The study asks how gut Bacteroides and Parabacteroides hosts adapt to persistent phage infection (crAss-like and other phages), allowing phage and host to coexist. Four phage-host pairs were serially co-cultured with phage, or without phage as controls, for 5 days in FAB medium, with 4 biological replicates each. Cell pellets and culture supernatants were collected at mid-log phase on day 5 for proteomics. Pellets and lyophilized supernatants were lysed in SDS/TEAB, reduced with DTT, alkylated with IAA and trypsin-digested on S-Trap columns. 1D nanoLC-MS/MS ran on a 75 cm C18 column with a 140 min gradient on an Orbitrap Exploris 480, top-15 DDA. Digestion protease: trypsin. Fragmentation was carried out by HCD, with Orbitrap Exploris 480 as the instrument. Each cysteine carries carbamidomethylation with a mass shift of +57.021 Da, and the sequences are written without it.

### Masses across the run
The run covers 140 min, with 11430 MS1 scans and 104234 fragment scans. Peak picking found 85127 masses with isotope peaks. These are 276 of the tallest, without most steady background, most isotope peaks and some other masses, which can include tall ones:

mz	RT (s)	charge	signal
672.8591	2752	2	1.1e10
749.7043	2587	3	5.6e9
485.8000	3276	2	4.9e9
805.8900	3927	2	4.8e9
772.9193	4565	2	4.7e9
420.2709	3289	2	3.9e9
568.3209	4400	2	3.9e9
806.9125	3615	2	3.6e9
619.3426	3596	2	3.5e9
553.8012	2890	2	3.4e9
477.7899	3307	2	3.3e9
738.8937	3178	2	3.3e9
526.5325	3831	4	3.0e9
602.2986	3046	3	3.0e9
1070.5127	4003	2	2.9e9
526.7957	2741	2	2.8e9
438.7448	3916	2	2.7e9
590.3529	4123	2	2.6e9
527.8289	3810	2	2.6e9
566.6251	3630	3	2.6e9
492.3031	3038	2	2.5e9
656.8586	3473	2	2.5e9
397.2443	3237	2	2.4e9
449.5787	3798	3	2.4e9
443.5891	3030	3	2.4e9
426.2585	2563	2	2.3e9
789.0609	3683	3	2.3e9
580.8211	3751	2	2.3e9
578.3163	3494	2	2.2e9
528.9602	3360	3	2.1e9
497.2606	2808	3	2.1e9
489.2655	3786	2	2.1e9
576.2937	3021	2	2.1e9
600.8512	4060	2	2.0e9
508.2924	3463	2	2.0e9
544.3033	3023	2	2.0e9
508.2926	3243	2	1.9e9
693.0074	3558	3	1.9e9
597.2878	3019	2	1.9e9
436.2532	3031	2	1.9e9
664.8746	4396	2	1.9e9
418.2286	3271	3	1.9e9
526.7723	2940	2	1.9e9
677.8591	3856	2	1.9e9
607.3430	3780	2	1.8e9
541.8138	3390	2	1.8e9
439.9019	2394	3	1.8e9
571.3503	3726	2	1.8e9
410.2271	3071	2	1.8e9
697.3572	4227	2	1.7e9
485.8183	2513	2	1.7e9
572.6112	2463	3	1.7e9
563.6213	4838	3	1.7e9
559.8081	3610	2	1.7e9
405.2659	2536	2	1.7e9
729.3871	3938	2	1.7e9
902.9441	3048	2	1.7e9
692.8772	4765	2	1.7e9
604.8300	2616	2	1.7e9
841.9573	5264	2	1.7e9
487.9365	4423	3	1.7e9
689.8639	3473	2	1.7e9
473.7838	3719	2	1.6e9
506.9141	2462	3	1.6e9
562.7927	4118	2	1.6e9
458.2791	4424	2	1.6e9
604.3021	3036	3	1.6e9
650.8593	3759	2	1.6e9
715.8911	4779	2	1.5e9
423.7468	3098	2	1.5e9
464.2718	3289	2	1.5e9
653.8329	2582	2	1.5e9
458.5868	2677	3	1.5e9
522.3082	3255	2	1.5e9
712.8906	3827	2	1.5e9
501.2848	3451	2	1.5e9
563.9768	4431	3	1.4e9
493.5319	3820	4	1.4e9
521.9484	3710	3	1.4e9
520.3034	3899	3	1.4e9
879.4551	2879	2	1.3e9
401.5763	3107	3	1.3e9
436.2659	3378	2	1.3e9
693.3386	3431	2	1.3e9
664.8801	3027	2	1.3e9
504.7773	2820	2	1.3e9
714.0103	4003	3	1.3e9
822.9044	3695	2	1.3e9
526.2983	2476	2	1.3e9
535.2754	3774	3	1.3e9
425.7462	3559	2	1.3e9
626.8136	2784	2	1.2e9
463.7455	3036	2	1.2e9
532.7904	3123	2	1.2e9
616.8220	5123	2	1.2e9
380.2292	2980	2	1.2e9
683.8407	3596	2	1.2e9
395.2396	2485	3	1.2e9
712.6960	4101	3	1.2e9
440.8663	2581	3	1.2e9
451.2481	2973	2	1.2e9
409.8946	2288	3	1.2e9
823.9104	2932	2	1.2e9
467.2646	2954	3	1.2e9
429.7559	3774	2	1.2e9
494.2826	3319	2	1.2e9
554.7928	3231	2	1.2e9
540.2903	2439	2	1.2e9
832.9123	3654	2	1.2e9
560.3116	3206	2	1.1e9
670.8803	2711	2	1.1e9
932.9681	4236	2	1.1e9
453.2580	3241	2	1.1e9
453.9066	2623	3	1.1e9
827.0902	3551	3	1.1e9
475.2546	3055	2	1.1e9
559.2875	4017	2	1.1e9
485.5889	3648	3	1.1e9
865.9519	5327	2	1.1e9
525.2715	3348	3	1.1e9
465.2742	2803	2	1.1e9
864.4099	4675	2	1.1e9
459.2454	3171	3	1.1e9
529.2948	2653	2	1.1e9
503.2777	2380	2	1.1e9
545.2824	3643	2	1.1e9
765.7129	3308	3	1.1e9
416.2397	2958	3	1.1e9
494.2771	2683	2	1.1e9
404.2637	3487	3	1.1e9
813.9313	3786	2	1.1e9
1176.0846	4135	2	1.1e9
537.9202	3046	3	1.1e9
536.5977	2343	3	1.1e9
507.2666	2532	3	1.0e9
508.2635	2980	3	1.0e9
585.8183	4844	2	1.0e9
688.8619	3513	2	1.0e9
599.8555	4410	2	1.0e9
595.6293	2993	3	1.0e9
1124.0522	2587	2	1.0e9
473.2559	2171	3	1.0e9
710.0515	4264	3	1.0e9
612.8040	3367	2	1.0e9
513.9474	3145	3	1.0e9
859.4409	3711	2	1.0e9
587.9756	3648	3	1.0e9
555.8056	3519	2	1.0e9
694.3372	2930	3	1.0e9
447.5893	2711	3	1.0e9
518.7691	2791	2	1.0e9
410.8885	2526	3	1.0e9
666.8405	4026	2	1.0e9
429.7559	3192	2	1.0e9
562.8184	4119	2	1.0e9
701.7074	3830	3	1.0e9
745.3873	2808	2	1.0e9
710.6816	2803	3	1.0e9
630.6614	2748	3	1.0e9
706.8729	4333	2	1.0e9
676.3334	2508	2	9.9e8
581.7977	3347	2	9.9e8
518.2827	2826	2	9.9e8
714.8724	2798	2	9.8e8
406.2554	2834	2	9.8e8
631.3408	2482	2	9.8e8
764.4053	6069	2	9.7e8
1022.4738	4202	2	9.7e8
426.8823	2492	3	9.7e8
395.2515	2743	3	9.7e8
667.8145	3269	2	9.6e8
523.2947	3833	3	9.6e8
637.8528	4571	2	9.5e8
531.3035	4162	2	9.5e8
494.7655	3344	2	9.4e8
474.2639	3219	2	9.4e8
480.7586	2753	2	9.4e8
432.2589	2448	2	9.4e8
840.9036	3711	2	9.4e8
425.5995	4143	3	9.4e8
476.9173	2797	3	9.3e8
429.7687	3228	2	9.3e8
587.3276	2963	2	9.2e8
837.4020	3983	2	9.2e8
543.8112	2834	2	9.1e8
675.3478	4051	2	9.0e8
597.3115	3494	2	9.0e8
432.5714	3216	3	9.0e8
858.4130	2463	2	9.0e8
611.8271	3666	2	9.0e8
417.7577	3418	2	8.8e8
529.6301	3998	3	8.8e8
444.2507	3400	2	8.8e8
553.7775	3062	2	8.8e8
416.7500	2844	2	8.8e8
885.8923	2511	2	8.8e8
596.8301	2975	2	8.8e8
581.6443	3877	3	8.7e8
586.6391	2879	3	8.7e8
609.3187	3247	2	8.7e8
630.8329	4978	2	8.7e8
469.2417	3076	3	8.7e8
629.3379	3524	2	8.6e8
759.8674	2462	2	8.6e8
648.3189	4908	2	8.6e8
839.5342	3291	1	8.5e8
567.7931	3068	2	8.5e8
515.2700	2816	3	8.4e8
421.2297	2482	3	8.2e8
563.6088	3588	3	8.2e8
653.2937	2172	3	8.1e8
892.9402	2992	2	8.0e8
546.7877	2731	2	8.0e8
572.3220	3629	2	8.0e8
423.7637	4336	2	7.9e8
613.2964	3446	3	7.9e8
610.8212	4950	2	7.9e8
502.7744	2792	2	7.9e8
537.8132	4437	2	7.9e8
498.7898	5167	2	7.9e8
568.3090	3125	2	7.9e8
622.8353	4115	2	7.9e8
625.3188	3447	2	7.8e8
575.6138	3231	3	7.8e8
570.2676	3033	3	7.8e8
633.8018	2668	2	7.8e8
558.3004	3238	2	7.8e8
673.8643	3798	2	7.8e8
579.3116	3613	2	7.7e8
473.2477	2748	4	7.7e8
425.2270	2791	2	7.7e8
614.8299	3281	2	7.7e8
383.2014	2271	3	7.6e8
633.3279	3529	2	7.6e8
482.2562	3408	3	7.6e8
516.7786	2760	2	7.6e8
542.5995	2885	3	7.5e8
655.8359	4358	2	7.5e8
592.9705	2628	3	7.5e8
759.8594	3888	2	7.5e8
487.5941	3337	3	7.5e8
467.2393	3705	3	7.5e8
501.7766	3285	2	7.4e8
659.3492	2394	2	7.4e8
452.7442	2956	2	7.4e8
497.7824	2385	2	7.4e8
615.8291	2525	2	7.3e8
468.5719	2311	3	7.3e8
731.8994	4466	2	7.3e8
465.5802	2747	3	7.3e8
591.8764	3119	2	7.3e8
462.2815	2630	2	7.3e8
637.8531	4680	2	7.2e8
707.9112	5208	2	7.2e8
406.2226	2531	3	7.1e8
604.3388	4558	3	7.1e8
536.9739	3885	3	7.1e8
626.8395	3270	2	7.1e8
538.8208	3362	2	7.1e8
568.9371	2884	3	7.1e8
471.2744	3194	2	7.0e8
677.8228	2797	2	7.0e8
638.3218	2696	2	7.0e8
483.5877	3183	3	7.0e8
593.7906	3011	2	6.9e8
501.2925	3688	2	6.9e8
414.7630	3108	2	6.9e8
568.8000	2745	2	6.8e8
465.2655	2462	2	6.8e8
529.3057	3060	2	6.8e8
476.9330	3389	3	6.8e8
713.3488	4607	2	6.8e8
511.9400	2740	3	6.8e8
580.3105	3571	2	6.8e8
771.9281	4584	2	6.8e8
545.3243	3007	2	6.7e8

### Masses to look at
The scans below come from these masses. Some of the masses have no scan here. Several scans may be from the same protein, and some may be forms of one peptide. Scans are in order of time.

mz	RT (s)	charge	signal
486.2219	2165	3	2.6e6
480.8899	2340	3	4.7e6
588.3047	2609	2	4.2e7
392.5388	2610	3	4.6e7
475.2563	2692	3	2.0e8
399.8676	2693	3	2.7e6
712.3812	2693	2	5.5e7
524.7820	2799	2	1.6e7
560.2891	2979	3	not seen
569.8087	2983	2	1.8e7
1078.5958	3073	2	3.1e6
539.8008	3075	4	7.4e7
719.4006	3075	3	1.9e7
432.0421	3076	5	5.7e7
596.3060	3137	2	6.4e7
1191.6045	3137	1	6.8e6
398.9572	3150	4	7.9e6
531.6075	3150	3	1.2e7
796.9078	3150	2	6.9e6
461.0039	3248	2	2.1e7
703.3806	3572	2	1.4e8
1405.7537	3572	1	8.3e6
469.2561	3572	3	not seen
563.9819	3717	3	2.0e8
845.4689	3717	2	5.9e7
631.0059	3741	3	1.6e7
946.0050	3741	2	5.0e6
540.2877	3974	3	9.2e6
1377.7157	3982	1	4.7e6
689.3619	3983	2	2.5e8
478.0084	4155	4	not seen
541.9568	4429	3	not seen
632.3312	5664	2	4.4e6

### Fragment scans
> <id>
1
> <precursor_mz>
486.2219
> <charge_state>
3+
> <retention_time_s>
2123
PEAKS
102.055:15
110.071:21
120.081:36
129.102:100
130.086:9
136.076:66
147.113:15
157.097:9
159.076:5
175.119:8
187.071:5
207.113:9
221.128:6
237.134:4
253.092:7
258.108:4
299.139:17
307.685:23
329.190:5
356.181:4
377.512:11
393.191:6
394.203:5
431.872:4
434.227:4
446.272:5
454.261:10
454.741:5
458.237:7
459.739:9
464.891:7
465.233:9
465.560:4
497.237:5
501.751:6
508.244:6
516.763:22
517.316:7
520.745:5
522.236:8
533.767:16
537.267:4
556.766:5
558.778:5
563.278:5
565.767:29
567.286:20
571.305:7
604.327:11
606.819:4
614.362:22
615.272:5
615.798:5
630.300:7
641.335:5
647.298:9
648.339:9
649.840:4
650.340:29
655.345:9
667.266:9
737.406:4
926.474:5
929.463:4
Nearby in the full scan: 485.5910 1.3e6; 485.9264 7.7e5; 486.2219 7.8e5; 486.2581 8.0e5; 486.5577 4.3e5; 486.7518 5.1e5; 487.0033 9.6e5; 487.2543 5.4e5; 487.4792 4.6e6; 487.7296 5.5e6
Proposed peptides:
* YYHDVEKEAM(ox)R (confident)
Source protein: Polyribonucleotide nucleotidyltransferase (pnp, A0A414L5L5, Bacteroides intestinalis)
Fragment matches: y1 175.119; y3 393.191; y4 522.236; y8^2+ 497.237; y9^2+ 565.767; y9^3+ 377.512; y10^2+ 647.298; y4-CH4SO 458.237; y8-CH4SO 929.463; y9-CH4SO^2+ 533.767; y9-H2O^2+ 556.766; a2 299.139; prec-CH4SO^3+ 464.891; immonium E 102.055; immonium H 110.071; immonium Y 136.076

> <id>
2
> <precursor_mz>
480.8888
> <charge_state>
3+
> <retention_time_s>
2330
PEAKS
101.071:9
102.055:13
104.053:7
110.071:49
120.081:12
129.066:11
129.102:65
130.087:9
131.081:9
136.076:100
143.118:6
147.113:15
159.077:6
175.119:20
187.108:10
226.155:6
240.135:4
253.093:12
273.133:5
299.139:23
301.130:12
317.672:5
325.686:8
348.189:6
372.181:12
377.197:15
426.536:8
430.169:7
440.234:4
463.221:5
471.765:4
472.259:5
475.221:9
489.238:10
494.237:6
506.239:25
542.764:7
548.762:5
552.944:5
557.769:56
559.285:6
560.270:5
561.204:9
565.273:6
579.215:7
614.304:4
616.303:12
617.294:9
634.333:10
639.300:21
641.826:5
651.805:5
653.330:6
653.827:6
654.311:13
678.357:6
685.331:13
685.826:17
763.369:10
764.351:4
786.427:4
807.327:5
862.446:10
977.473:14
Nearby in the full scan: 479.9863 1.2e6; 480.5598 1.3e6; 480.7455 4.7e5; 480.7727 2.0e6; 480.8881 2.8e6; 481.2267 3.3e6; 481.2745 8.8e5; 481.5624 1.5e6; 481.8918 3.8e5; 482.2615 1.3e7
Against scan 1, the neutral mass is about 16.00 Da lighter. Recurring here: scan 1's y1. Shifted by that mass, divided by the ion's charge: that scan's y3 to 377.197, y4 to 506.239, y8^2+ to 489.238, y9^2+ to 557.769, y9^3+ to 372.181.
Proposed peptides:
* YYHDVEKEAMR (confident)
Source protein: Polyribonucleotide nucleotidyltransferase (pnp, A0A414L5L5, Bacteroides intestinalis)
Fragment matches: y1 175.119; y3 377.197; y4 506.239; y5 634.333; y5^2+ 317.672; y7 862.446; y8 977.473; y8^2+ 489.238; y9^2+ 557.769; y9^3+ 372.181; y10^2+ 639.300; y10^3+ 426.536; b4 579.215; b6 807.327; y9-H2O^2+ 548.762; b4-H2O 561.204; a2 299.139; internal HD 253.093; internal YH-CO 273.133; internal YH 301.130; immonium E 102.055; immonium M 104.053; immonium H 110.071; immonium Y 136.076

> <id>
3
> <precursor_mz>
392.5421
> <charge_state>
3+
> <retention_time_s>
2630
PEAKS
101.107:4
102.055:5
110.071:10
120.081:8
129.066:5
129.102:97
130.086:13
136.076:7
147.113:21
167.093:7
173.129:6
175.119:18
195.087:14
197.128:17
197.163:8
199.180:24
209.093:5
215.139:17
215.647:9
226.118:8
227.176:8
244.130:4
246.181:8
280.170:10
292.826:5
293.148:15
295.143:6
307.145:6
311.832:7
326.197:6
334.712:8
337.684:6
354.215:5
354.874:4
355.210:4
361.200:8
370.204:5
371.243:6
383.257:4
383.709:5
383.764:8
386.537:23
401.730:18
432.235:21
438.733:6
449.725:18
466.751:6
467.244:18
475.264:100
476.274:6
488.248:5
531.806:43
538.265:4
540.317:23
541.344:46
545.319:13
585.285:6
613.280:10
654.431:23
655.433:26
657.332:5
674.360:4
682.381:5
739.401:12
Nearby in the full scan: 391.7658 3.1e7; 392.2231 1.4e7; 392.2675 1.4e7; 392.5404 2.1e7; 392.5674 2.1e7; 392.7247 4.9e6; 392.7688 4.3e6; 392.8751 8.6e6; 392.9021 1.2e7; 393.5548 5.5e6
Proposed peptides:
* EIGHGHLAWR (confident)
Source protein: Polyribonucleotide nucleotidyltransferase (pnp, A0A414L5L5, Bacteroides intestinalis)
Fragment matches: y1 175.119; y2 361.200; y3 432.235; y4 545.319; y5 682.381; y6 739.401; y6^2+ 370.204; y7^2+ 438.733; y7^3+ 292.826; y8^2+ 467.244; y8^3+ 311.832; b6-H2O 613.280; b6-H2O^2+ 307.145; a1 102.055; a2 215.139; prec-H2O^3+ 386.537; immonium H 110.071

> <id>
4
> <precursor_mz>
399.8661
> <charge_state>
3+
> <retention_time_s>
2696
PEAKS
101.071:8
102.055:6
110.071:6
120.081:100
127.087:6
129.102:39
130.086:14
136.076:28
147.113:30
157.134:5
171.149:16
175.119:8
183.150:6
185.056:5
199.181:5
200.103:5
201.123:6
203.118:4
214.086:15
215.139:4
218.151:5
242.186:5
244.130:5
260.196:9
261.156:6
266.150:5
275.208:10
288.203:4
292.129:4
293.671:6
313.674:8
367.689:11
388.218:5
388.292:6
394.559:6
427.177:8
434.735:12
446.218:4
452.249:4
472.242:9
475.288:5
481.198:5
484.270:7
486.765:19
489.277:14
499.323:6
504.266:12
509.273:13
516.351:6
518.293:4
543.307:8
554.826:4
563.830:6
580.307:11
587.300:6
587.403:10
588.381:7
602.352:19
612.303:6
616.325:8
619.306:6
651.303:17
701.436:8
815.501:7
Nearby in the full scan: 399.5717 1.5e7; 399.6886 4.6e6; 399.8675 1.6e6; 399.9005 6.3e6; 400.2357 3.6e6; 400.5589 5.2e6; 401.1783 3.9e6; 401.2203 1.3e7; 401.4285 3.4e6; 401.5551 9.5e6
Proposed peptides:
* DDVLEHGKER (likely)
Source protein: Polyribonucleotide nucleotidyltransferase (pnp, A0A414L5L5, Bacteroides intestinalis), if the peptide is right
Fragment matches: y1 175.119; y4 489.277; y5^2+ 313.674; y7^2+ 434.735; y8^2+ 484.270; immonium E 102.055; immonium H 110.071

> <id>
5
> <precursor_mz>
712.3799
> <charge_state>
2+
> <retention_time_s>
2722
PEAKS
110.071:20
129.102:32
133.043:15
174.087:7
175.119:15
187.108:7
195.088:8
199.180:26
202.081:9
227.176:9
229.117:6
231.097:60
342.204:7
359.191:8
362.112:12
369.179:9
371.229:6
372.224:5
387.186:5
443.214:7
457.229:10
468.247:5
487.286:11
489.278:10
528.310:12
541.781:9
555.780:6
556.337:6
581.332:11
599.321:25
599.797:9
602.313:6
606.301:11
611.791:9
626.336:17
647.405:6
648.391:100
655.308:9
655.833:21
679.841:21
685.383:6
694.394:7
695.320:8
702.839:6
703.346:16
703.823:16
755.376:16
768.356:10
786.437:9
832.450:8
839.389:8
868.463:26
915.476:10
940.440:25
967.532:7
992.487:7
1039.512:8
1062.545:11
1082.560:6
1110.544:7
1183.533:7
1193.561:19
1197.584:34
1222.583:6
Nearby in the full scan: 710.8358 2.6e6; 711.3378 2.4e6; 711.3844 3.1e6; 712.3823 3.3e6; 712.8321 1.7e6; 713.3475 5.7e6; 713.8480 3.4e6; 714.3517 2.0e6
Proposed peptides:
* IIDDVLEHGKER (confident)
Source protein: Polyribonucleotide nucleotidyltransferase (pnp, A0A414L5L5, Bacteroides intestinalis)
Fragment matches: y1 175.119; y4 489.278; y5 626.336; y6 755.376; y7 868.463; y8 967.532; y9 1082.560; y9^2+ 541.781; y10 1197.584; y11^2+ 655.833; b2 227.176; b3 342.204; b4 457.229; b8^2+ 468.247; a2 199.180; internal IDDV 443.214; immonium H 110.071
Likely co-fragmented peptide: NSCFEALDKKPD, 2+, precursor 712.33. Ions: b2 202.081; y2 231.097; y3 359.191; b3 362.112; y4 487.286; y5 602.313; y7 786.437; y8 915.476; y9 1062.545; b10 1193.561; y10 1222.583

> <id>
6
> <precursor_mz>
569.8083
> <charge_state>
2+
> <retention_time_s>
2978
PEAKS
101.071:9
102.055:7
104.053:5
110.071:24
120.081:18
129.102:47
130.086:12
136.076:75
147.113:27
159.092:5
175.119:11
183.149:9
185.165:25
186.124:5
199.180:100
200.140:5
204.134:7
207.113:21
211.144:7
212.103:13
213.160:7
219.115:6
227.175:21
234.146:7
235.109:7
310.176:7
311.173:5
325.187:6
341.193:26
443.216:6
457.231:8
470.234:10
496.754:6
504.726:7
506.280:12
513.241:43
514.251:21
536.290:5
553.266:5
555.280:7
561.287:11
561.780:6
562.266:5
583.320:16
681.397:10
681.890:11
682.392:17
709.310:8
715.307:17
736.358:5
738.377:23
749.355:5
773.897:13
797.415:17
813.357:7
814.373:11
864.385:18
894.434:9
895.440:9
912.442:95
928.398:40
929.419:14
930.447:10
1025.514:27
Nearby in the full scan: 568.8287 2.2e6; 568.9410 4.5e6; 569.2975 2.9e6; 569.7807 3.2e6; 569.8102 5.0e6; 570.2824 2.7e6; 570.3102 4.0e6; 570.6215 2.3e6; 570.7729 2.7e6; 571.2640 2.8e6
Against scan 5, this peptide measures about 285.14 Da lighter. Recurring here: that scan's b2 and b4. Moved by the same mass: that scan's y4 to 204.134 (y2 here), y5 to 341.193 (y3 here), y6 to 470.234 (y4 here), y7 to 583.320 (y5 here), y8 to 682.392 (y6 here).
Proposed peptides:
* IIDDVLEHGK (confident)
Source protein: Polyribonucleotide nucleotidyltransferase (pnp, A0A414L5L5, Bacteroides intestinalis)
Fragment matches: y1 147.113; y2 204.134; y3 341.193; y4 470.234; y5 583.320; y6 682.392; y7 797.415; y8 912.442; b2 227.175; b4 457.231; b9^2+ 496.754; y1-H2O 129.102; y1-NH3 130.086; y2-H2O 186.124; y8-H2O 894.434; a2 199.180; internal VL-CO 185.165; internal VL 213.160; internal IDDV 443.216; immonium E 102.055; immonium H 110.071; y8-H2O 13C 895.440
Likely co-fragmented peptide: LPNVCGYTSK, 2+, precursor 569.78. Ions: b2 211.144; y2 234.146; b3 325.187; y5 555.280; y6 715.307; y7 814.373

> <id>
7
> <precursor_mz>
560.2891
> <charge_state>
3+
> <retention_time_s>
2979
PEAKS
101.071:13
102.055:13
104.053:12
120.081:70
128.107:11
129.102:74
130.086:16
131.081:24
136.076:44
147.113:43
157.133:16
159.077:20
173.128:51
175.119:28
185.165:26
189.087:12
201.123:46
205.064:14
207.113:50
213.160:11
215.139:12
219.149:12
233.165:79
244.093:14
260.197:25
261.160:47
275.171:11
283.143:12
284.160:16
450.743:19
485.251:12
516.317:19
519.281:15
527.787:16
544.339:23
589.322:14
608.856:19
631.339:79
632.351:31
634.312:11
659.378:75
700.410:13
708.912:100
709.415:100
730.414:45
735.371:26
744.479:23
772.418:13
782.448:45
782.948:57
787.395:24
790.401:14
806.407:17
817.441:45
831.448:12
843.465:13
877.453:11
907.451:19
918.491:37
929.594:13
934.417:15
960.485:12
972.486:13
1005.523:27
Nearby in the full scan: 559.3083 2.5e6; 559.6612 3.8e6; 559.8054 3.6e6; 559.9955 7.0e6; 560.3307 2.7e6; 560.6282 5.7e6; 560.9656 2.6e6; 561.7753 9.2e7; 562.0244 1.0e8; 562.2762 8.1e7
Proposed peptides:
* VTGTKDGITATQMDIK (probable)
Source protein: Polyribonucleotide nucleotidyltransferase (pnp, A0A414L5L5, Bacteroides intestinalis) (or a close relative)
Fragment matches: y1 147.113; y2 260.197; y6 735.371; y7 806.407; y8 907.451; y15^2+ 790.401; b2 201.123; b8 772.418; y1-H2O 129.102; y1-NH3 130.086; a2 173.128; immonium Q 101.071; immonium M 104.053
Likely co-fragmented peptide: LSTSVDGALGAK, 2+, precursor 559.81. Ions: y3 275.171; y6 516.317; y7 631.339; y9 817.441; y10 918.491; y11 1005.523

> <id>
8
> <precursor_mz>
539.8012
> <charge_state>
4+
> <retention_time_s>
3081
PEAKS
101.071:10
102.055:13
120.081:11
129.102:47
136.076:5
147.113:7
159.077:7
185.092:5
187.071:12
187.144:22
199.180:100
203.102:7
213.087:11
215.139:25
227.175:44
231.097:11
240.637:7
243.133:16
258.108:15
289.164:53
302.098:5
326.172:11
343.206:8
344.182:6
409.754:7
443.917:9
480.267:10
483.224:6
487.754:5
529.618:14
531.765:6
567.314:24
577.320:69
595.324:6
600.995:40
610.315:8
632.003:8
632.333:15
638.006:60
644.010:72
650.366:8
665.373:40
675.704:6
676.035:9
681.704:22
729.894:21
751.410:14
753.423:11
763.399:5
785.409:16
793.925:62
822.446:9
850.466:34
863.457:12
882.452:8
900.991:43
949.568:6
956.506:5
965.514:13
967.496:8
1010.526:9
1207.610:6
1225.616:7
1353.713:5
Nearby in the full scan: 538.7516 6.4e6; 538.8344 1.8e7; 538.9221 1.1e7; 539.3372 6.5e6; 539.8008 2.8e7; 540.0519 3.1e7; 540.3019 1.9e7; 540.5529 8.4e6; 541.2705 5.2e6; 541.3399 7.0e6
Proposed peptides:
* ILETIQEPREELKPHAPR (confident)
Source protein: Polyribonucleotide nucleotidyltransferase (pnp, A0A414L5L5, Bacteroides intestinalis)
Fragment matches: y3 343.206; y4 480.267; y4^2+ 240.637; y5 577.320; y5^2+ 289.164; y7^2+ 409.754; y11^2+ 665.373; y11^3+ 443.917; y12^2+ 729.894; y13^2+ 793.925; y13^3+ 529.618; y14^2+ 850.466; y14^3+ 567.314; y15^2+ 900.991; y15^3+ 600.995; y16^2+ 965.514; y16^3+ 644.010; y17^3+ 681.704; b2 227.175; y13-NH3^2+ 785.409; y16-H2O^2+ 956.506; a2 199.180; internal TI-CO 187.144; internal ET-CO 203.102; internal ET-H2O 213.087; internal TI 215.139; internal ET 231.097; internal LE 243.133; internal QE 258.108; internal LET-H2O 326.172; internal LET 344.182; internal PREELK 753.423; immonium Q 101.071; immonium E 102.055

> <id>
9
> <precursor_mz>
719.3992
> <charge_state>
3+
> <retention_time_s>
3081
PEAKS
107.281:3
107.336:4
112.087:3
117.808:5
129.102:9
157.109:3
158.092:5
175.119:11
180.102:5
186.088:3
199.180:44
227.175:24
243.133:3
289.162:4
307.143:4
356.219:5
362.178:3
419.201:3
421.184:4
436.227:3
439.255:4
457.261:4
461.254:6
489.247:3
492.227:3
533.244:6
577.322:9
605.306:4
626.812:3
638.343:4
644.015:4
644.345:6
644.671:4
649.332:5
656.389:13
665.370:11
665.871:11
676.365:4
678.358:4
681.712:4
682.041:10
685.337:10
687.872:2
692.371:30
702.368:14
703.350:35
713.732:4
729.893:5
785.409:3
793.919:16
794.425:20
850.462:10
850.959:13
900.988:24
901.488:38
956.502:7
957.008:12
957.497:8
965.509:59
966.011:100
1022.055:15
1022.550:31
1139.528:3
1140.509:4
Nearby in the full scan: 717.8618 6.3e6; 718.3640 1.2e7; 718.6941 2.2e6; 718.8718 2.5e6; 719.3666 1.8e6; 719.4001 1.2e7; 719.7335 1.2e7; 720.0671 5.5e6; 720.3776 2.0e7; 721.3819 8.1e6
Same neutral mass as scan 8, at another charge and at about the same time. The peaks in common include that scan's y5, y5^2+, y11^2+, y12^2+, y13^2+, y14^2+, y15^2+ and y16^2+.
Proposed peptides:
* ILETIQEPREELKPHAPR (confident)
Source protein: Polyribonucleotide nucleotidyltransferase (pnp, A0A414L5L5, Bacteroides intestinalis)
Fragment matches: y1 175.119; y5 577.322; y5^2+ 289.162; y11^2+ 665.370; y12^2+ 729.893; y13^2+ 793.919; y14^2+ 850.462; y15^2+ 900.988; y16^2+ 965.509; y17^2+ 1022.055; b2 227.175; b3 356.219; b4 457.261; y1-H2O 157.109; y1-NH3 158.092; y13-NH3^2+ 785.409; y16-H2O^2+ 956.502; y16-NH3^2+ 957.008; b4-H2O 439.255; a2 199.180; prec-NH3^3+ 713.732; immonium R-NH3 112.087; y11^2+ 13C 665.871; y13^2+ 13C 794.425; y14^2+ 13C 850.959; y15^2+ 13C 901.488; y16^2+ 13C 966.011; y17^2+ 13C 1022.550

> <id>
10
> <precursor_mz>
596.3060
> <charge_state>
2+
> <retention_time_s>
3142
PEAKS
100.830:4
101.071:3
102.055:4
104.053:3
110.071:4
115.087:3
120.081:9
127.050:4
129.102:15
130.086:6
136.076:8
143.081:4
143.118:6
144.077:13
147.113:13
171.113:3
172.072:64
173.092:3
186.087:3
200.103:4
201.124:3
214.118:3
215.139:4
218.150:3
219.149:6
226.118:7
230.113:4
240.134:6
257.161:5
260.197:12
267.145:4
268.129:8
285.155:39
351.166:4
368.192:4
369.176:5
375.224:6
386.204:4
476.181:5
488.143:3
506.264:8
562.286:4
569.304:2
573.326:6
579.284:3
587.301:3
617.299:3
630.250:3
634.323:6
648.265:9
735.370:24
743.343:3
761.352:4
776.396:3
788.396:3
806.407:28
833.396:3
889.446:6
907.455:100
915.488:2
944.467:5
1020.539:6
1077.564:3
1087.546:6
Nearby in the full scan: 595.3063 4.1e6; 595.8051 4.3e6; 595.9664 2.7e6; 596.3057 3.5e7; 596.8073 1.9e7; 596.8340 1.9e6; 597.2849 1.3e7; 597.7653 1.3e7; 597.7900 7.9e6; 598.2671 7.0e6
Proposed peptides:
* NGITATQMDIK (confident)
Source protein: Polyribonucleotide nucleotidyltransferase (pnp, A0A414L5L5, Bacteroides intestinalis)
Fragment matches: y1 147.113; y2 260.197; y3 375.224; y4 506.264; y5 634.323; y6 735.370; y6^2+ 368.192; y7 806.407; y8 907.455; y9 1020.539; y10 1077.564; b2 172.072; b3 285.155; b4 386.204; y1-H2O 129.102; y1-NH3 130.086; y5-NH3 617.299; y7-H2O 788.396; y8-H2O 889.446; b3-H2O 267.145; b3-NH3 268.129; b4-NH3 369.176; a2 144.077; a3 257.161; prec-H2O^2+ 587.301; internal GI-CO 143.118; internal GI 171.113; internal TA 173.092; internal IT 215.139; internal TQ 230.113; internal TQMD 476.181; immonium Q 101.071; immonium M 104.053

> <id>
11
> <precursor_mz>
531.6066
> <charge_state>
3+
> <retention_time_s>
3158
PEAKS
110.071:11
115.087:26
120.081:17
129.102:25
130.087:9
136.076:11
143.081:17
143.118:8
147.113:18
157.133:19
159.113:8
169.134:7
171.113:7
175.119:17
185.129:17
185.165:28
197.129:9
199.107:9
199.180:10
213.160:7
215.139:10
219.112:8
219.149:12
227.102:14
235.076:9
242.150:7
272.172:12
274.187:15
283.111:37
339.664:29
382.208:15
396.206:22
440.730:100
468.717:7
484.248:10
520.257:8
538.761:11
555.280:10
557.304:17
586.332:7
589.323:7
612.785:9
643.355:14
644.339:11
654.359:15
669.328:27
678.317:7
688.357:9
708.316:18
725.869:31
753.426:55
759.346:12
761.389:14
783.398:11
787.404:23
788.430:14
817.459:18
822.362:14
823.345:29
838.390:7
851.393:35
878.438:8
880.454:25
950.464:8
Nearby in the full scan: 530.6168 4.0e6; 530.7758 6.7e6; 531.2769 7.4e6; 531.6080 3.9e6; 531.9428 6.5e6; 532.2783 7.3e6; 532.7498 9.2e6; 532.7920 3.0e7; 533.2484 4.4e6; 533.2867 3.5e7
Proposed peptides:
* AALIDRYYHDVEK (confident)
Source protein: Polyribonucleotide nucleotidyltransferase (pnp, A0A414L5L5, Bacteroides intestinalis)
Fragment matches: y1 147.113; y9^2+ 612.785; y10^2+ 669.328; y11^2+ 725.869; y11^3+ 484.248; y12^2+ 761.389; b2 143.081; y1-H2O 129.102; y1-NH3 130.087; a2 115.087; immonium H 110.071; immonium Y 136.076

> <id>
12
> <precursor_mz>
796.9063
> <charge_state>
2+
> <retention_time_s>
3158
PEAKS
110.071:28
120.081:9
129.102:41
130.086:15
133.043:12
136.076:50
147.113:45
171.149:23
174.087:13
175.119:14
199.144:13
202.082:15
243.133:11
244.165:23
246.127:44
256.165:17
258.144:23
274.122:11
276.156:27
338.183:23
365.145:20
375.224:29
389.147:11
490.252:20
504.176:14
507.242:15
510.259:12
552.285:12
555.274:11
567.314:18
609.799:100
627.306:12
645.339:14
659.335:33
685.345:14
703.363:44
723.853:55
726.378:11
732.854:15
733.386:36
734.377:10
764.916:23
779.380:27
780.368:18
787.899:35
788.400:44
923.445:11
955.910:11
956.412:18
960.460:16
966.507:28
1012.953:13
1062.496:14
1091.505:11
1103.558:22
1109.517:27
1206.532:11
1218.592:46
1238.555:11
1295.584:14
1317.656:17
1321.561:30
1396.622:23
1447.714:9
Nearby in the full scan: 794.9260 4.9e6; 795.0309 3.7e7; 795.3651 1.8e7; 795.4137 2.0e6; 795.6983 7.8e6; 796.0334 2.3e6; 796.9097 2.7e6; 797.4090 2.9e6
Proposed peptides:
* AALIDRYYHDVEK (confident)
Source protein: Polyribonucleotide nucleotidyltransferase (pnp, A0A414L5L5, Bacteroides intestinalis)
Fragment matches: y1 147.113; y2 276.156; y3 375.224; y4 490.252; y5 627.306; y8^2+ 555.274; b3 256.165; b8 966.507; b9 1103.558; b9^2+ 552.285; b10 1218.592; b10^2+ 609.799; b11 1317.656; b11^2+ 659.335; b12^2+ 723.853; y1-H2O 129.102; y1-NH3 130.086; y2-H2O 258.144; prec-H2O^2+ 787.899; prec-NH3^2+ 788.400; immonium H 110.071; immonium Y 136.076

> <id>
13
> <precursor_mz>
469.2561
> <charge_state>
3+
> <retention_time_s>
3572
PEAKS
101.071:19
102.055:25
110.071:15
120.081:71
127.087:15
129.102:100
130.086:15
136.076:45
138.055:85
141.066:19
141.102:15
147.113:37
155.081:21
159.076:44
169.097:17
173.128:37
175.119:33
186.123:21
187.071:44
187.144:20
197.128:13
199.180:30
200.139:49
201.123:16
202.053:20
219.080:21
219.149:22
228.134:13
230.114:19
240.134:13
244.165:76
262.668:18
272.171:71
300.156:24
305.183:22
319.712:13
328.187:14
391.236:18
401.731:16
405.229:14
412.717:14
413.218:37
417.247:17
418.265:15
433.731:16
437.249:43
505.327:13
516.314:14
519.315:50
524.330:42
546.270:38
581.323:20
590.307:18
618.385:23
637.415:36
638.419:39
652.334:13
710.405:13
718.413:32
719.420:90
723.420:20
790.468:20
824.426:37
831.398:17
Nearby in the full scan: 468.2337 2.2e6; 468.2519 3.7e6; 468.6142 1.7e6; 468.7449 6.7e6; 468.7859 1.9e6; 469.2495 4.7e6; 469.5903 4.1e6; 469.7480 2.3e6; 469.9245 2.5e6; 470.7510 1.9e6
Proposed peptides:
* GETQSLATVTLGTK (confident)
Source protein: Polyribonucleotide nucleotidyltransferase (pnp, A0A414L5L5, Bacteroides intestinalis)
Fragment matches: y1 147.113; y3 305.183; y4 418.265; y5 519.315; y6 618.385; y8 790.468; b2 187.071; y1-H2O 129.102; y1-NH3 130.086; y4-NH3^2+ 201.123; a2 159.076; immonium Q 101.071; immonium E 102.055

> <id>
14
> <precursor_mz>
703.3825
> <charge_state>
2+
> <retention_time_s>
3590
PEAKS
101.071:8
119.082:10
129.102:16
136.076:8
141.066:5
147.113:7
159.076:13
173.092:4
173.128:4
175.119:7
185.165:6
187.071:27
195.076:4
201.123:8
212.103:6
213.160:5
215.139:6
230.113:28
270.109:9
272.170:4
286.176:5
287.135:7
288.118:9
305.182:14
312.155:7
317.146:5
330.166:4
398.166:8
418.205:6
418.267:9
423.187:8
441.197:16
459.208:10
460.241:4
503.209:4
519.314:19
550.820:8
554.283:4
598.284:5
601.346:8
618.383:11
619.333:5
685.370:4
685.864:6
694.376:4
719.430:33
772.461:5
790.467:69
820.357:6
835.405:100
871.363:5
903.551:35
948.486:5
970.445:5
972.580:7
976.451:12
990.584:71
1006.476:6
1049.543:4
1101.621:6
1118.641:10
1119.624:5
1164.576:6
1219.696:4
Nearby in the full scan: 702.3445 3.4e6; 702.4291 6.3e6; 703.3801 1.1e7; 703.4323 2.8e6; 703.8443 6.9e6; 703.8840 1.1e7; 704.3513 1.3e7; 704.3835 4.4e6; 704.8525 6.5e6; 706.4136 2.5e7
Same neutral mass as scan 13, at another charge and at about the same time. The peaks in common include scan 13's b2, y1, y3, y4, y5, y6 and y8.
Proposed peptides:
* GETQSLATVTLGTK (confident)
Source protein: Polyribonucleotide nucleotidyltransferase (pnp, A0A414L5L5, Bacteroides intestinalis)
Fragment matches: y1 147.113; y3 305.182; y4 418.267; y5 519.314; y6 618.383; y7 719.430; y8 790.467; y9 903.551; y10 990.584; y11 1118.641; y12 1219.696; b2 187.071; b3 288.118; b5 503.209; y1-H2O 129.102; y8-H2O 772.461; y10-H2O 972.580; y11-NH3 1101.621; y11-H2O^2+ 550.820; b3-H2O 270.109; b4-H2O 398.166; b6-H2O 598.284; a2 159.076; prec-H2O^2+ 694.376; internal AT 173.092; internal SL-CO 173.128; internal SL 201.123; internal TQ-H2O 212.103; internal TL 215.139; internal TQ 230.113; internal LAT 286.176; internal TQS 317.146; immonium Q 101.071
Likely co-fragmented peptide: ELDTIPGTGYQGR, 2+, precursor 703.85. Ions: y1 175.119; b4 459.208; y8 835.405; y9 948.486; y10 1049.543

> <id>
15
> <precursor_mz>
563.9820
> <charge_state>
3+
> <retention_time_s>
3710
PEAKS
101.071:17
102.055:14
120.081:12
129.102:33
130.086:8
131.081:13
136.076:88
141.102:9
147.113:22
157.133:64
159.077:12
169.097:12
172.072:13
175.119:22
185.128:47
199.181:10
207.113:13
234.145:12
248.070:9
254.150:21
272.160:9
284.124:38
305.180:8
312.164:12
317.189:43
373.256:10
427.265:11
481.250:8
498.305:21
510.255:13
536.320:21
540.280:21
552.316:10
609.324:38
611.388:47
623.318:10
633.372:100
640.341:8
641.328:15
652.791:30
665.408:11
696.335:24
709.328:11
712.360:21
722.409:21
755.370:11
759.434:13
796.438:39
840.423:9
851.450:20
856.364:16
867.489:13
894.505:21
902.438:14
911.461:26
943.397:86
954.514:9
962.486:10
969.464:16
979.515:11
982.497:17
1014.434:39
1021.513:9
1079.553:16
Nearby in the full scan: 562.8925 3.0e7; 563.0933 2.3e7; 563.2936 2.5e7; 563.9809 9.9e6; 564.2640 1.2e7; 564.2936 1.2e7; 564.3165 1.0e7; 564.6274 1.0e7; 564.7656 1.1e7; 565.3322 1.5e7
Proposed peptides:
* ALKGQIPADYPYVVR (confident)
Source protein: Polyribonucleotide nucleotidyltransferase (pnp, A0A414L5L5, Bacteroides intestinalis)
Fragment matches: y1 175.119; y3 373.256; y4 536.320; y5 633.372; y5^2+ 317.189; y6 796.438; y7 911.461; y8 982.497; y9 1079.553; y9^2+ 540.280; b2 185.128; b5 498.305; b6 611.388; b9 894.505; a2 157.133; internal PA-CO 141.102; internal PA 169.097; internal PAD 284.124; internal LKGQ 427.265; immonium Q 101.071; immonium Y 136.076
Likely co-fragmented peptide: KGPEQTAQEIGEYLK, 3+, precursor 564.29. Ions: y1 147.113; y5 609.324; b6 641.328; b7 712.360; y6 722.409; b8 840.423; y7 851.450; b9 969.464; y8 979.515

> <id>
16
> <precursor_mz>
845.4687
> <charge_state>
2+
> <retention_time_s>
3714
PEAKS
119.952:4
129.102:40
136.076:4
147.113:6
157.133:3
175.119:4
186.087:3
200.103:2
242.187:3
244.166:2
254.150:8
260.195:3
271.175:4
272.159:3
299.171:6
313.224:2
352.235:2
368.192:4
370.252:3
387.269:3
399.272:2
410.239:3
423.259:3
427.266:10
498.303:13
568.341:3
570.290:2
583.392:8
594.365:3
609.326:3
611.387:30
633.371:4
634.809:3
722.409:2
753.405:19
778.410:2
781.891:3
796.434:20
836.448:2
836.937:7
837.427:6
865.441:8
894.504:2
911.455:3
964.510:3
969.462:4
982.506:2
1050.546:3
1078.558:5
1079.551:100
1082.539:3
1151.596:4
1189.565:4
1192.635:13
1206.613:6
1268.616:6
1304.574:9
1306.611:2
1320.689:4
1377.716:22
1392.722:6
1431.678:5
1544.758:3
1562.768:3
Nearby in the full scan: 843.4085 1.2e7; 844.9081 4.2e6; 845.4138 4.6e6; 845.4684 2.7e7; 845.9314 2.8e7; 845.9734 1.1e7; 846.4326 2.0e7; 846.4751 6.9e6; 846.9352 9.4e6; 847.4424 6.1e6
The same neutral mass as scan 15, at another charge and at about the same time. The peaks in common include scan 15's b6, b9, y1, y5, y6, y7, y8 and y9.
Proposed peptides:
* ALKGQIPADYPYVVR (confident)
Source protein: Polyribonucleotide nucleotidyltransferase (pnp, A0A414L5L5, Bacteroides intestinalis)
Fragment matches: y1 175.119; y5 633.371; y6 796.434; y7 911.455; y8 982.506; y9 1079.551; y10 1192.635; y11 1320.689; y12 1377.716; y13^2+ 753.405; b3 313.224; b5 498.303; b6 611.387; b9 894.504; b4-H2O 352.235; b6-NH3 594.365; a2 157.133; a6 583.392; internal GQ 186.087; internal LK 242.187; internal GQI 299.171; internal QIPA 410.239; internal LKGQ 427.266; immonium Y 136.076
Likely co-fragmented peptide: KGPEQTAQEIGEYLK, 2+, precursor 845.93. Ions: y1 147.113; y2 260.195; y3 423.259; y5 609.326; y6 722.409; b9 969.462; y9 1050.546; b10 1082.539; y10 1151.596; b12 1268.616; b13 1431.678; b14 1544.758; y14 1562.768

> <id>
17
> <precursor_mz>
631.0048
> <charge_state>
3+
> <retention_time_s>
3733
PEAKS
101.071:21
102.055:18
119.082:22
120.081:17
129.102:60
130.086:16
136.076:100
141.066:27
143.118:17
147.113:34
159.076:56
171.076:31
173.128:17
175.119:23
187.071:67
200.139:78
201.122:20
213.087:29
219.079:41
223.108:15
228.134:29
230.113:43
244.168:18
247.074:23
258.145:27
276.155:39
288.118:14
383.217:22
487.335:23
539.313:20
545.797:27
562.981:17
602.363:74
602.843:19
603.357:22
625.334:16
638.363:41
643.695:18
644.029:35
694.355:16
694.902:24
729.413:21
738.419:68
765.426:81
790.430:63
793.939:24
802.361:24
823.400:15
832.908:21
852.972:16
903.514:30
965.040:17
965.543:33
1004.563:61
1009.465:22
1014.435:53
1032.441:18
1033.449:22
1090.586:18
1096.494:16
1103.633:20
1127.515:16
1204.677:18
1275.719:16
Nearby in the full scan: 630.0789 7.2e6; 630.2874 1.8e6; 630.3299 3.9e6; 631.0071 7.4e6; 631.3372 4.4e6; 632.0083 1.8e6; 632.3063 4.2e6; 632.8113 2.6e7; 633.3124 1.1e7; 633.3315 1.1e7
Compared with scan 14, the neutral mass is about 485.24 Da heavier. Shared peaks include that scan's b2, b3 and y1. Moved by the same mass: that scan's y3 to 790.430 (y7 here), y4 to 903.514 (y8 here), y5 to 1004.563 (y9 here), y6 to 1103.633 (y10 here), y7 to 1204.677 (y11 here).
Proposed peptides:
* GETQSLATVTLGTKLDEK (confident)
Source protein: Polyribonucleotide nucleotidyltransferase (pnp, A0A414L5L5, Bacteroides intestinalis)
Fragment matches: y1 147.113; y2 276.155; y7 790.430; y8 903.514; y9 1004.563; y10 1103.633; y11 1204.677; y11^2+ 602.843; y12 1275.719; y12^2+ 638.363; y13^2+ 694.902; y14^2+ 738.419; y16^2+ 852.972; b2 187.071; b3 288.118; y1-H2O 129.102; y1-NH3 130.086; y2-H2O 258.145; y14-H2O^2+ 729.413; y15-NH3^2+ 793.939; a2 159.076; prec-NH3^3+ 625.334; immonium Q 101.071; immonium E 102.055

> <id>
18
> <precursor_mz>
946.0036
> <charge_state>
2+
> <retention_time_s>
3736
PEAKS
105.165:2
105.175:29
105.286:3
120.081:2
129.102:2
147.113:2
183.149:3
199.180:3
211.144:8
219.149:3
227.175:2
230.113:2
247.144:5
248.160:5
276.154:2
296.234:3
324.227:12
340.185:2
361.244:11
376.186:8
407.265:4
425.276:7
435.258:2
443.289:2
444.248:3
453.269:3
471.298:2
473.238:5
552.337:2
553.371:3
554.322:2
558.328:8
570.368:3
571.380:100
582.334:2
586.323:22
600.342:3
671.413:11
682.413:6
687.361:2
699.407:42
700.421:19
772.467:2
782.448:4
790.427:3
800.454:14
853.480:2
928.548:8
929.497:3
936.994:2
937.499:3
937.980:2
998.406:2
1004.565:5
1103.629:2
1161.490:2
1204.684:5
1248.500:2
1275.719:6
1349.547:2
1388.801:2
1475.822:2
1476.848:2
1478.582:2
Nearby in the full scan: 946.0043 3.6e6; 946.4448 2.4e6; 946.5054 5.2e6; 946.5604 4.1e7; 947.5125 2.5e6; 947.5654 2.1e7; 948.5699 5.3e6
Same neutral mass as scan 17, at another charge and at about the same time. Shared peaks include that scan's y1, y2, y7, y9, y10, y11 and y12.
Proposed peptides:
* GETQSLATVTLGTKLDEK (probable)
Source protein: Polyribonucleotide nucleotidyltransferase (pnp, A0A414L5L5, Bacteroides intestinalis)
Fragment matches: y1 147.113; y2 276.154; y7 790.427; y9 1004.565; y10 1103.629; y11 1204.684; y12 1275.719; y13 1388.801; y14 1475.822; y1-H2O 129.102; prec-H2O^2+ 936.994; prec-NH3^2+ 937.499

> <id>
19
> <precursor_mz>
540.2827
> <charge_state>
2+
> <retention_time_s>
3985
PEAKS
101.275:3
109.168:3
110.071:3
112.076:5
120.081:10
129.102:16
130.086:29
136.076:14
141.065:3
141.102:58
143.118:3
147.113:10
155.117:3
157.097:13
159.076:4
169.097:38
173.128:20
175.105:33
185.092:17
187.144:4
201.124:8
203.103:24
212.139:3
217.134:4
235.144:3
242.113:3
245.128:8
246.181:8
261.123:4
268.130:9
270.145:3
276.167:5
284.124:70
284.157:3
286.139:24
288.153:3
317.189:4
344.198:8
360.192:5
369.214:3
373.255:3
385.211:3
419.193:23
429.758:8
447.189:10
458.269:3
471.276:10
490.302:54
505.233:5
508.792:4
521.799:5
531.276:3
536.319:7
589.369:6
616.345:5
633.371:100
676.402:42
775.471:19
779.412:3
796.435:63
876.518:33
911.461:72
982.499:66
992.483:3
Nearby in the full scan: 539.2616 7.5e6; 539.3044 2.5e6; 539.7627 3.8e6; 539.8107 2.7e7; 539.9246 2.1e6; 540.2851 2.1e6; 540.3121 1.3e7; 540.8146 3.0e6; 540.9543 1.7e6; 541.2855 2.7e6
Compared with scan 16, this peptide measures about 610.37 Da lighter. Recurring here: scan 16's y5, y6, y7 and y8. Shifted by that mass: scan 16's b9 to 284.124 (b3 here).
Proposed peptides:
* PADYPYVVR (confident)
Source protein: Polyribonucleotide nucleotidyltransferase (pnp, A0A414L5L5, Bacteroides intestinalis)
Fragment matches: y3 373.255; y4 536.319; y5 633.371; y5^2+ 317.189; y6 796.435; y7 911.461; y8 982.499; b2 169.097; b3 284.124; b4 447.189; y5-NH3 616.345; y6-NH3 779.412; a2 141.102; a4 419.193; prec-H2O^2+ 531.276; internal YP 261.123; internal PYV 360.192; immonium Y 136.076

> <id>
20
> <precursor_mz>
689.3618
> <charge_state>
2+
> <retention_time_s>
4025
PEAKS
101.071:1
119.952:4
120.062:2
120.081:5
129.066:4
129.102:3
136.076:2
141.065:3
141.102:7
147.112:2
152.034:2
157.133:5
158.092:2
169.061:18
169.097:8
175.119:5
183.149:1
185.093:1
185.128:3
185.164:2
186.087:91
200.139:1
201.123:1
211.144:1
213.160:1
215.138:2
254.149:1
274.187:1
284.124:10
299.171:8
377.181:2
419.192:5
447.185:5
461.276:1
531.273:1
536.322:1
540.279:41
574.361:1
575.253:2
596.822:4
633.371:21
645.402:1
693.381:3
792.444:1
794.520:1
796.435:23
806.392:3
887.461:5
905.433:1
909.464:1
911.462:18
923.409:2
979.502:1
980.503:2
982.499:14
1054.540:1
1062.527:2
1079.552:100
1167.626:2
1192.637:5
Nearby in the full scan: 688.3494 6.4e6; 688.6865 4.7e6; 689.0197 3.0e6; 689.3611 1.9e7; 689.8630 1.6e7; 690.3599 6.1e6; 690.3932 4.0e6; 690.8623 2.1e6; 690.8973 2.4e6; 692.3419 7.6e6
Against scan 19, this peptide measures about 298.16 Da heavier. Recurring here: scan 19's y4, y5, y6, y7 and y8.
Proposed peptides:
* GQIPADYPYVVR (confident)
Source protein: Polyribonucleotide nucleotidyltransferase (pnp, A0A414L5L5, Bacteroides intestinalis)
Fragment matches: y1 175.119; y2 274.187; y4 536.322; y5 633.371; y6 796.435; y7 911.462; y8 982.499; y9 1079.552; y9^2+ 540.279; y10 1192.637; y10^2+ 596.822; b2 186.087; b3 299.171; y9-NH3 1062.527; y9-H2O^2+ 531.273; b2-NH3 169.061; a2 158.092; internal PA-CO 141.102; internal PA 169.097; internal IP-CO 183.149; internal IP 211.144; internal PAD 284.124; internal PADY 447.185; immonium Q 101.071; immonium Y 136.076

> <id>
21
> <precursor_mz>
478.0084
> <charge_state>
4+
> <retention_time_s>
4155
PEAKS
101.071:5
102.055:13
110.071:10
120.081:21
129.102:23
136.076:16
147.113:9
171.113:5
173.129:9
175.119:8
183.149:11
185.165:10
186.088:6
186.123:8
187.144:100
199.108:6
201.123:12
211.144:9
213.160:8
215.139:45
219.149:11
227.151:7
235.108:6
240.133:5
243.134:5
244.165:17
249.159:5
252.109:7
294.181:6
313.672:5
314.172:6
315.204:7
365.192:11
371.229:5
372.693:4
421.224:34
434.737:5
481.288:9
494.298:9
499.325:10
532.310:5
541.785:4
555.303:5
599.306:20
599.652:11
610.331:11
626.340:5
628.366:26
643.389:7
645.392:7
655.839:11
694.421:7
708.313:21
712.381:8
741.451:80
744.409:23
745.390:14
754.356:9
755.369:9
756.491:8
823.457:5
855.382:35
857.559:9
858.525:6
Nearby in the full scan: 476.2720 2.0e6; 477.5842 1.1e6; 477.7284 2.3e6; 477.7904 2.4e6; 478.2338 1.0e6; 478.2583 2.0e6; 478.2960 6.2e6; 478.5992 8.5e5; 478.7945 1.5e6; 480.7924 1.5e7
Compared with scan 5, the neutral mass is about 485.26 Da heavier. The peaks in common include scan 5's y1, y5, y6, y9^2+ and y11^2+.
Proposed peptides:
* LDEKIIDDVLEHGKER (probable)
Source protein: Polyribonucleotide nucleotidyltransferase (pnp, A0A414L5L5, Bacteroides intestinalis)
Fragment matches: y1 175.119; y5 626.340; y5^2+ 313.672; y6 755.369; y7^2+ 434.737; y9^2+ 541.785; y10^2+ 599.306; y11^2+ 655.839; y12^2+ 712.381; b6-H2O 694.421; a2 201.123; immonium E 102.055; immonium H 110.071
Likely co-fragmented peptide: TLLEAIAPK, 2+, precursor 478.29. Ions: y1 147.113; b2 215.139; y2 244.165; y3 315.204; y5 499.325; y6 628.366; y7 741.451

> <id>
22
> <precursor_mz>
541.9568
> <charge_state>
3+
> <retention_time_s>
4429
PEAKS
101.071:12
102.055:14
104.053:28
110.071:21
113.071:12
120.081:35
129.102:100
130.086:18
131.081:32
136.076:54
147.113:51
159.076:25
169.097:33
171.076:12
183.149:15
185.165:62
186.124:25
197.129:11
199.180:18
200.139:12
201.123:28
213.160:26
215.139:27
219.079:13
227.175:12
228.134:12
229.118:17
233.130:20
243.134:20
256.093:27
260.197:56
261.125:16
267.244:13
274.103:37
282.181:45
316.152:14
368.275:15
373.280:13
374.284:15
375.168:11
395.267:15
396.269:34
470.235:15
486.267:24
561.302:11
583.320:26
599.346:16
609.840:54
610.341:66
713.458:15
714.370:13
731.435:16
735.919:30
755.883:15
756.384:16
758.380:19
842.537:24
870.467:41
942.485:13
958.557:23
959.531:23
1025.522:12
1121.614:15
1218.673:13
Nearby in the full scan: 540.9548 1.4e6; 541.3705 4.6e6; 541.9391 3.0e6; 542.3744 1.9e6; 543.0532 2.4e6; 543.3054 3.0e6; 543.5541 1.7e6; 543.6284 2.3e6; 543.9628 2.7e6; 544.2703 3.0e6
Compared with scan 6, this peptide measures about 485.25 Da heavier. Recurring here: scan 6's y1, y4 and y5. Moved by the same mass: scan 6's b4 to 942.485 (b8 here).
Proposed peptides:
* LDEKIIDDVLEHGK (confident)
Source protein: Polyribonucleotide nucleotidyltransferase (pnp, A0A414L5L5, Bacteroides intestinalis)
Fragment matches: y1 147.113; y4 470.235; y5 583.320; y9 1025.522; y13^2+ 755.883; b2 229.118; b5 599.346; b8 942.485; y1-H2O 129.102; y1-NH3 130.086; y2-H2O 186.124; y10-NH3^2+ 561.302; a2 201.123; immonium E 102.055; immonium H 110.071; y13^2+ 13C 756.384
Likely co-fragmented peptide: ASDMPYNIDLKDLK, 3+, precursor 541.61. Ions: b2 159.076; y2 260.197; b3 274.103; y8 958.557; y9 1121.614; y10 1218.673

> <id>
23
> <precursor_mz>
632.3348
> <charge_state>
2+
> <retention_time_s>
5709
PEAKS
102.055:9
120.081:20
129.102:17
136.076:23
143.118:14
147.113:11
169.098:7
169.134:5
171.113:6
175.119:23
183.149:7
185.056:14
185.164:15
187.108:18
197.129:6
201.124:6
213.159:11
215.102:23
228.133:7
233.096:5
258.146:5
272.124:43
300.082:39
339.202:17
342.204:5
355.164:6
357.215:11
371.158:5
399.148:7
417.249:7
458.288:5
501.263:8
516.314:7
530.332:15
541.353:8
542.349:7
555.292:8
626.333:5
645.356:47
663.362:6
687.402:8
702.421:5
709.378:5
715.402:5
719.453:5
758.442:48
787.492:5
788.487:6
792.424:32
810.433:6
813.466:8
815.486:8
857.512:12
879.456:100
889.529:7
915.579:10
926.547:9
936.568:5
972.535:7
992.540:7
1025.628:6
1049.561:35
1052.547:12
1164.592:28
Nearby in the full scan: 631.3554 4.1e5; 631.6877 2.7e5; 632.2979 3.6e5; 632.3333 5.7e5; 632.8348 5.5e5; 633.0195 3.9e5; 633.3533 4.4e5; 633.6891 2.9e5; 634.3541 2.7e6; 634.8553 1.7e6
Proposed peptides:
* VDGLSFDILER (confident)
Source protein: Polyribonucleotide nucleotidyltransferase (pnp, A0A414L5L5, Bacteroides intestinalis)
Fragment matches: y1 175.119; y3 417.249; y4 530.332; y5 645.356; y6 792.424; y7 879.456; y8 992.540; y9 1049.561; y10 1164.592; b2 215.102; b3 272.124; a2 187.108; internal GL-CO 143.118; internal GL 171.113; internal LS 201.124; internal GLS 258.146; internal DIL 342.204; immonium E 102.055; immonium F 120.081

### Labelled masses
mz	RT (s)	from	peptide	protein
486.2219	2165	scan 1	YYHDVEKEAM(ox)R	pnp
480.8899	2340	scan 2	YYHDVEKEAMR	pnp
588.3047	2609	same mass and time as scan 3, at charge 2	EIGHGHLAWR	pnp
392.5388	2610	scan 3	EIGHGHLAWR	pnp
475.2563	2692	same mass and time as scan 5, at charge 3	IIDDVLEHGKER	pnp
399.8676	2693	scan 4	DDVLEHGKER (uncertain)	pnp, if the peptide is right
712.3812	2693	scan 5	IIDDVLEHGKER	pnp
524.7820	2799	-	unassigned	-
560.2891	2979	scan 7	VTGTKDGITATQMDIK	pnp (or a close relative)
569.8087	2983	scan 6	IIDDVLEHGK	pnp
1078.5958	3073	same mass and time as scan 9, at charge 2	ILETIQEPREELKPHAPR	pnp
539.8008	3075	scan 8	ILETIQEPREELKPHAPR	pnp
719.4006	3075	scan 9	ILETIQEPREELKPHAPR	pnp
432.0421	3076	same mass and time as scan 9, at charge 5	ILETIQEPREELKPHAPR	pnp
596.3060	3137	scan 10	NGITATQMDIK	pnp
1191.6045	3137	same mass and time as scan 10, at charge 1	NGITATQMDIK	pnp
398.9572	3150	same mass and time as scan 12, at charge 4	AALIDRYYHDVEK	pnp
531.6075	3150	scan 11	AALIDRYYHDVEK	pnp
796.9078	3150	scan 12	AALIDRYYHDVEK	pnp
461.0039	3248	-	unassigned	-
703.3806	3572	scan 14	GETQSLATVTLGTK	pnp
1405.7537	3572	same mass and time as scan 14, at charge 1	GETQSLATVTLGTK	pnp
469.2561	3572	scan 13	GETQSLATVTLGTK	pnp
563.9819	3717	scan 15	ALKGQIPADYPYVVR	pnp
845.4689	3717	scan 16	ALKGQIPADYPYVVR	pnp
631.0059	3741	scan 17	GETQSLATVTLGTKLDEK	pnp
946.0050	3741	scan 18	GETQSLATVTLGTKLDEK	pnp
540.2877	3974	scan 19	PADYPYVVR	pnp
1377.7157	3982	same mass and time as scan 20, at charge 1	GQIPADYPYVVR	pnp
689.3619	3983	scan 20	GQIPADYPYVVR	pnp
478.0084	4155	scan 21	LDEKIIDDVLEHGKER	pnp
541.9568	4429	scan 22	LDEKIIDDVLEHGK	pnp
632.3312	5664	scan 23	VDGLSFDILER	pnp

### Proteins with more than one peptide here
- Scans 1, 2, 3, 5, 6, 7, 8, 9, 10, 11, 12, 13, 14, 15, 16, 17, 18, 19, 20, 21, 22 and 23: 16 peptides of Polyribonucleotide nucleotidyltransferase (pnp, A0A414L5L5, Bacteroides intestinalis). These scans cover residues 294-310, 350-379, 404-428, 499-525 and 541-558 of its 714 residues. 1 of the peptides could also come from a close relative. Scan 4 may belong here too.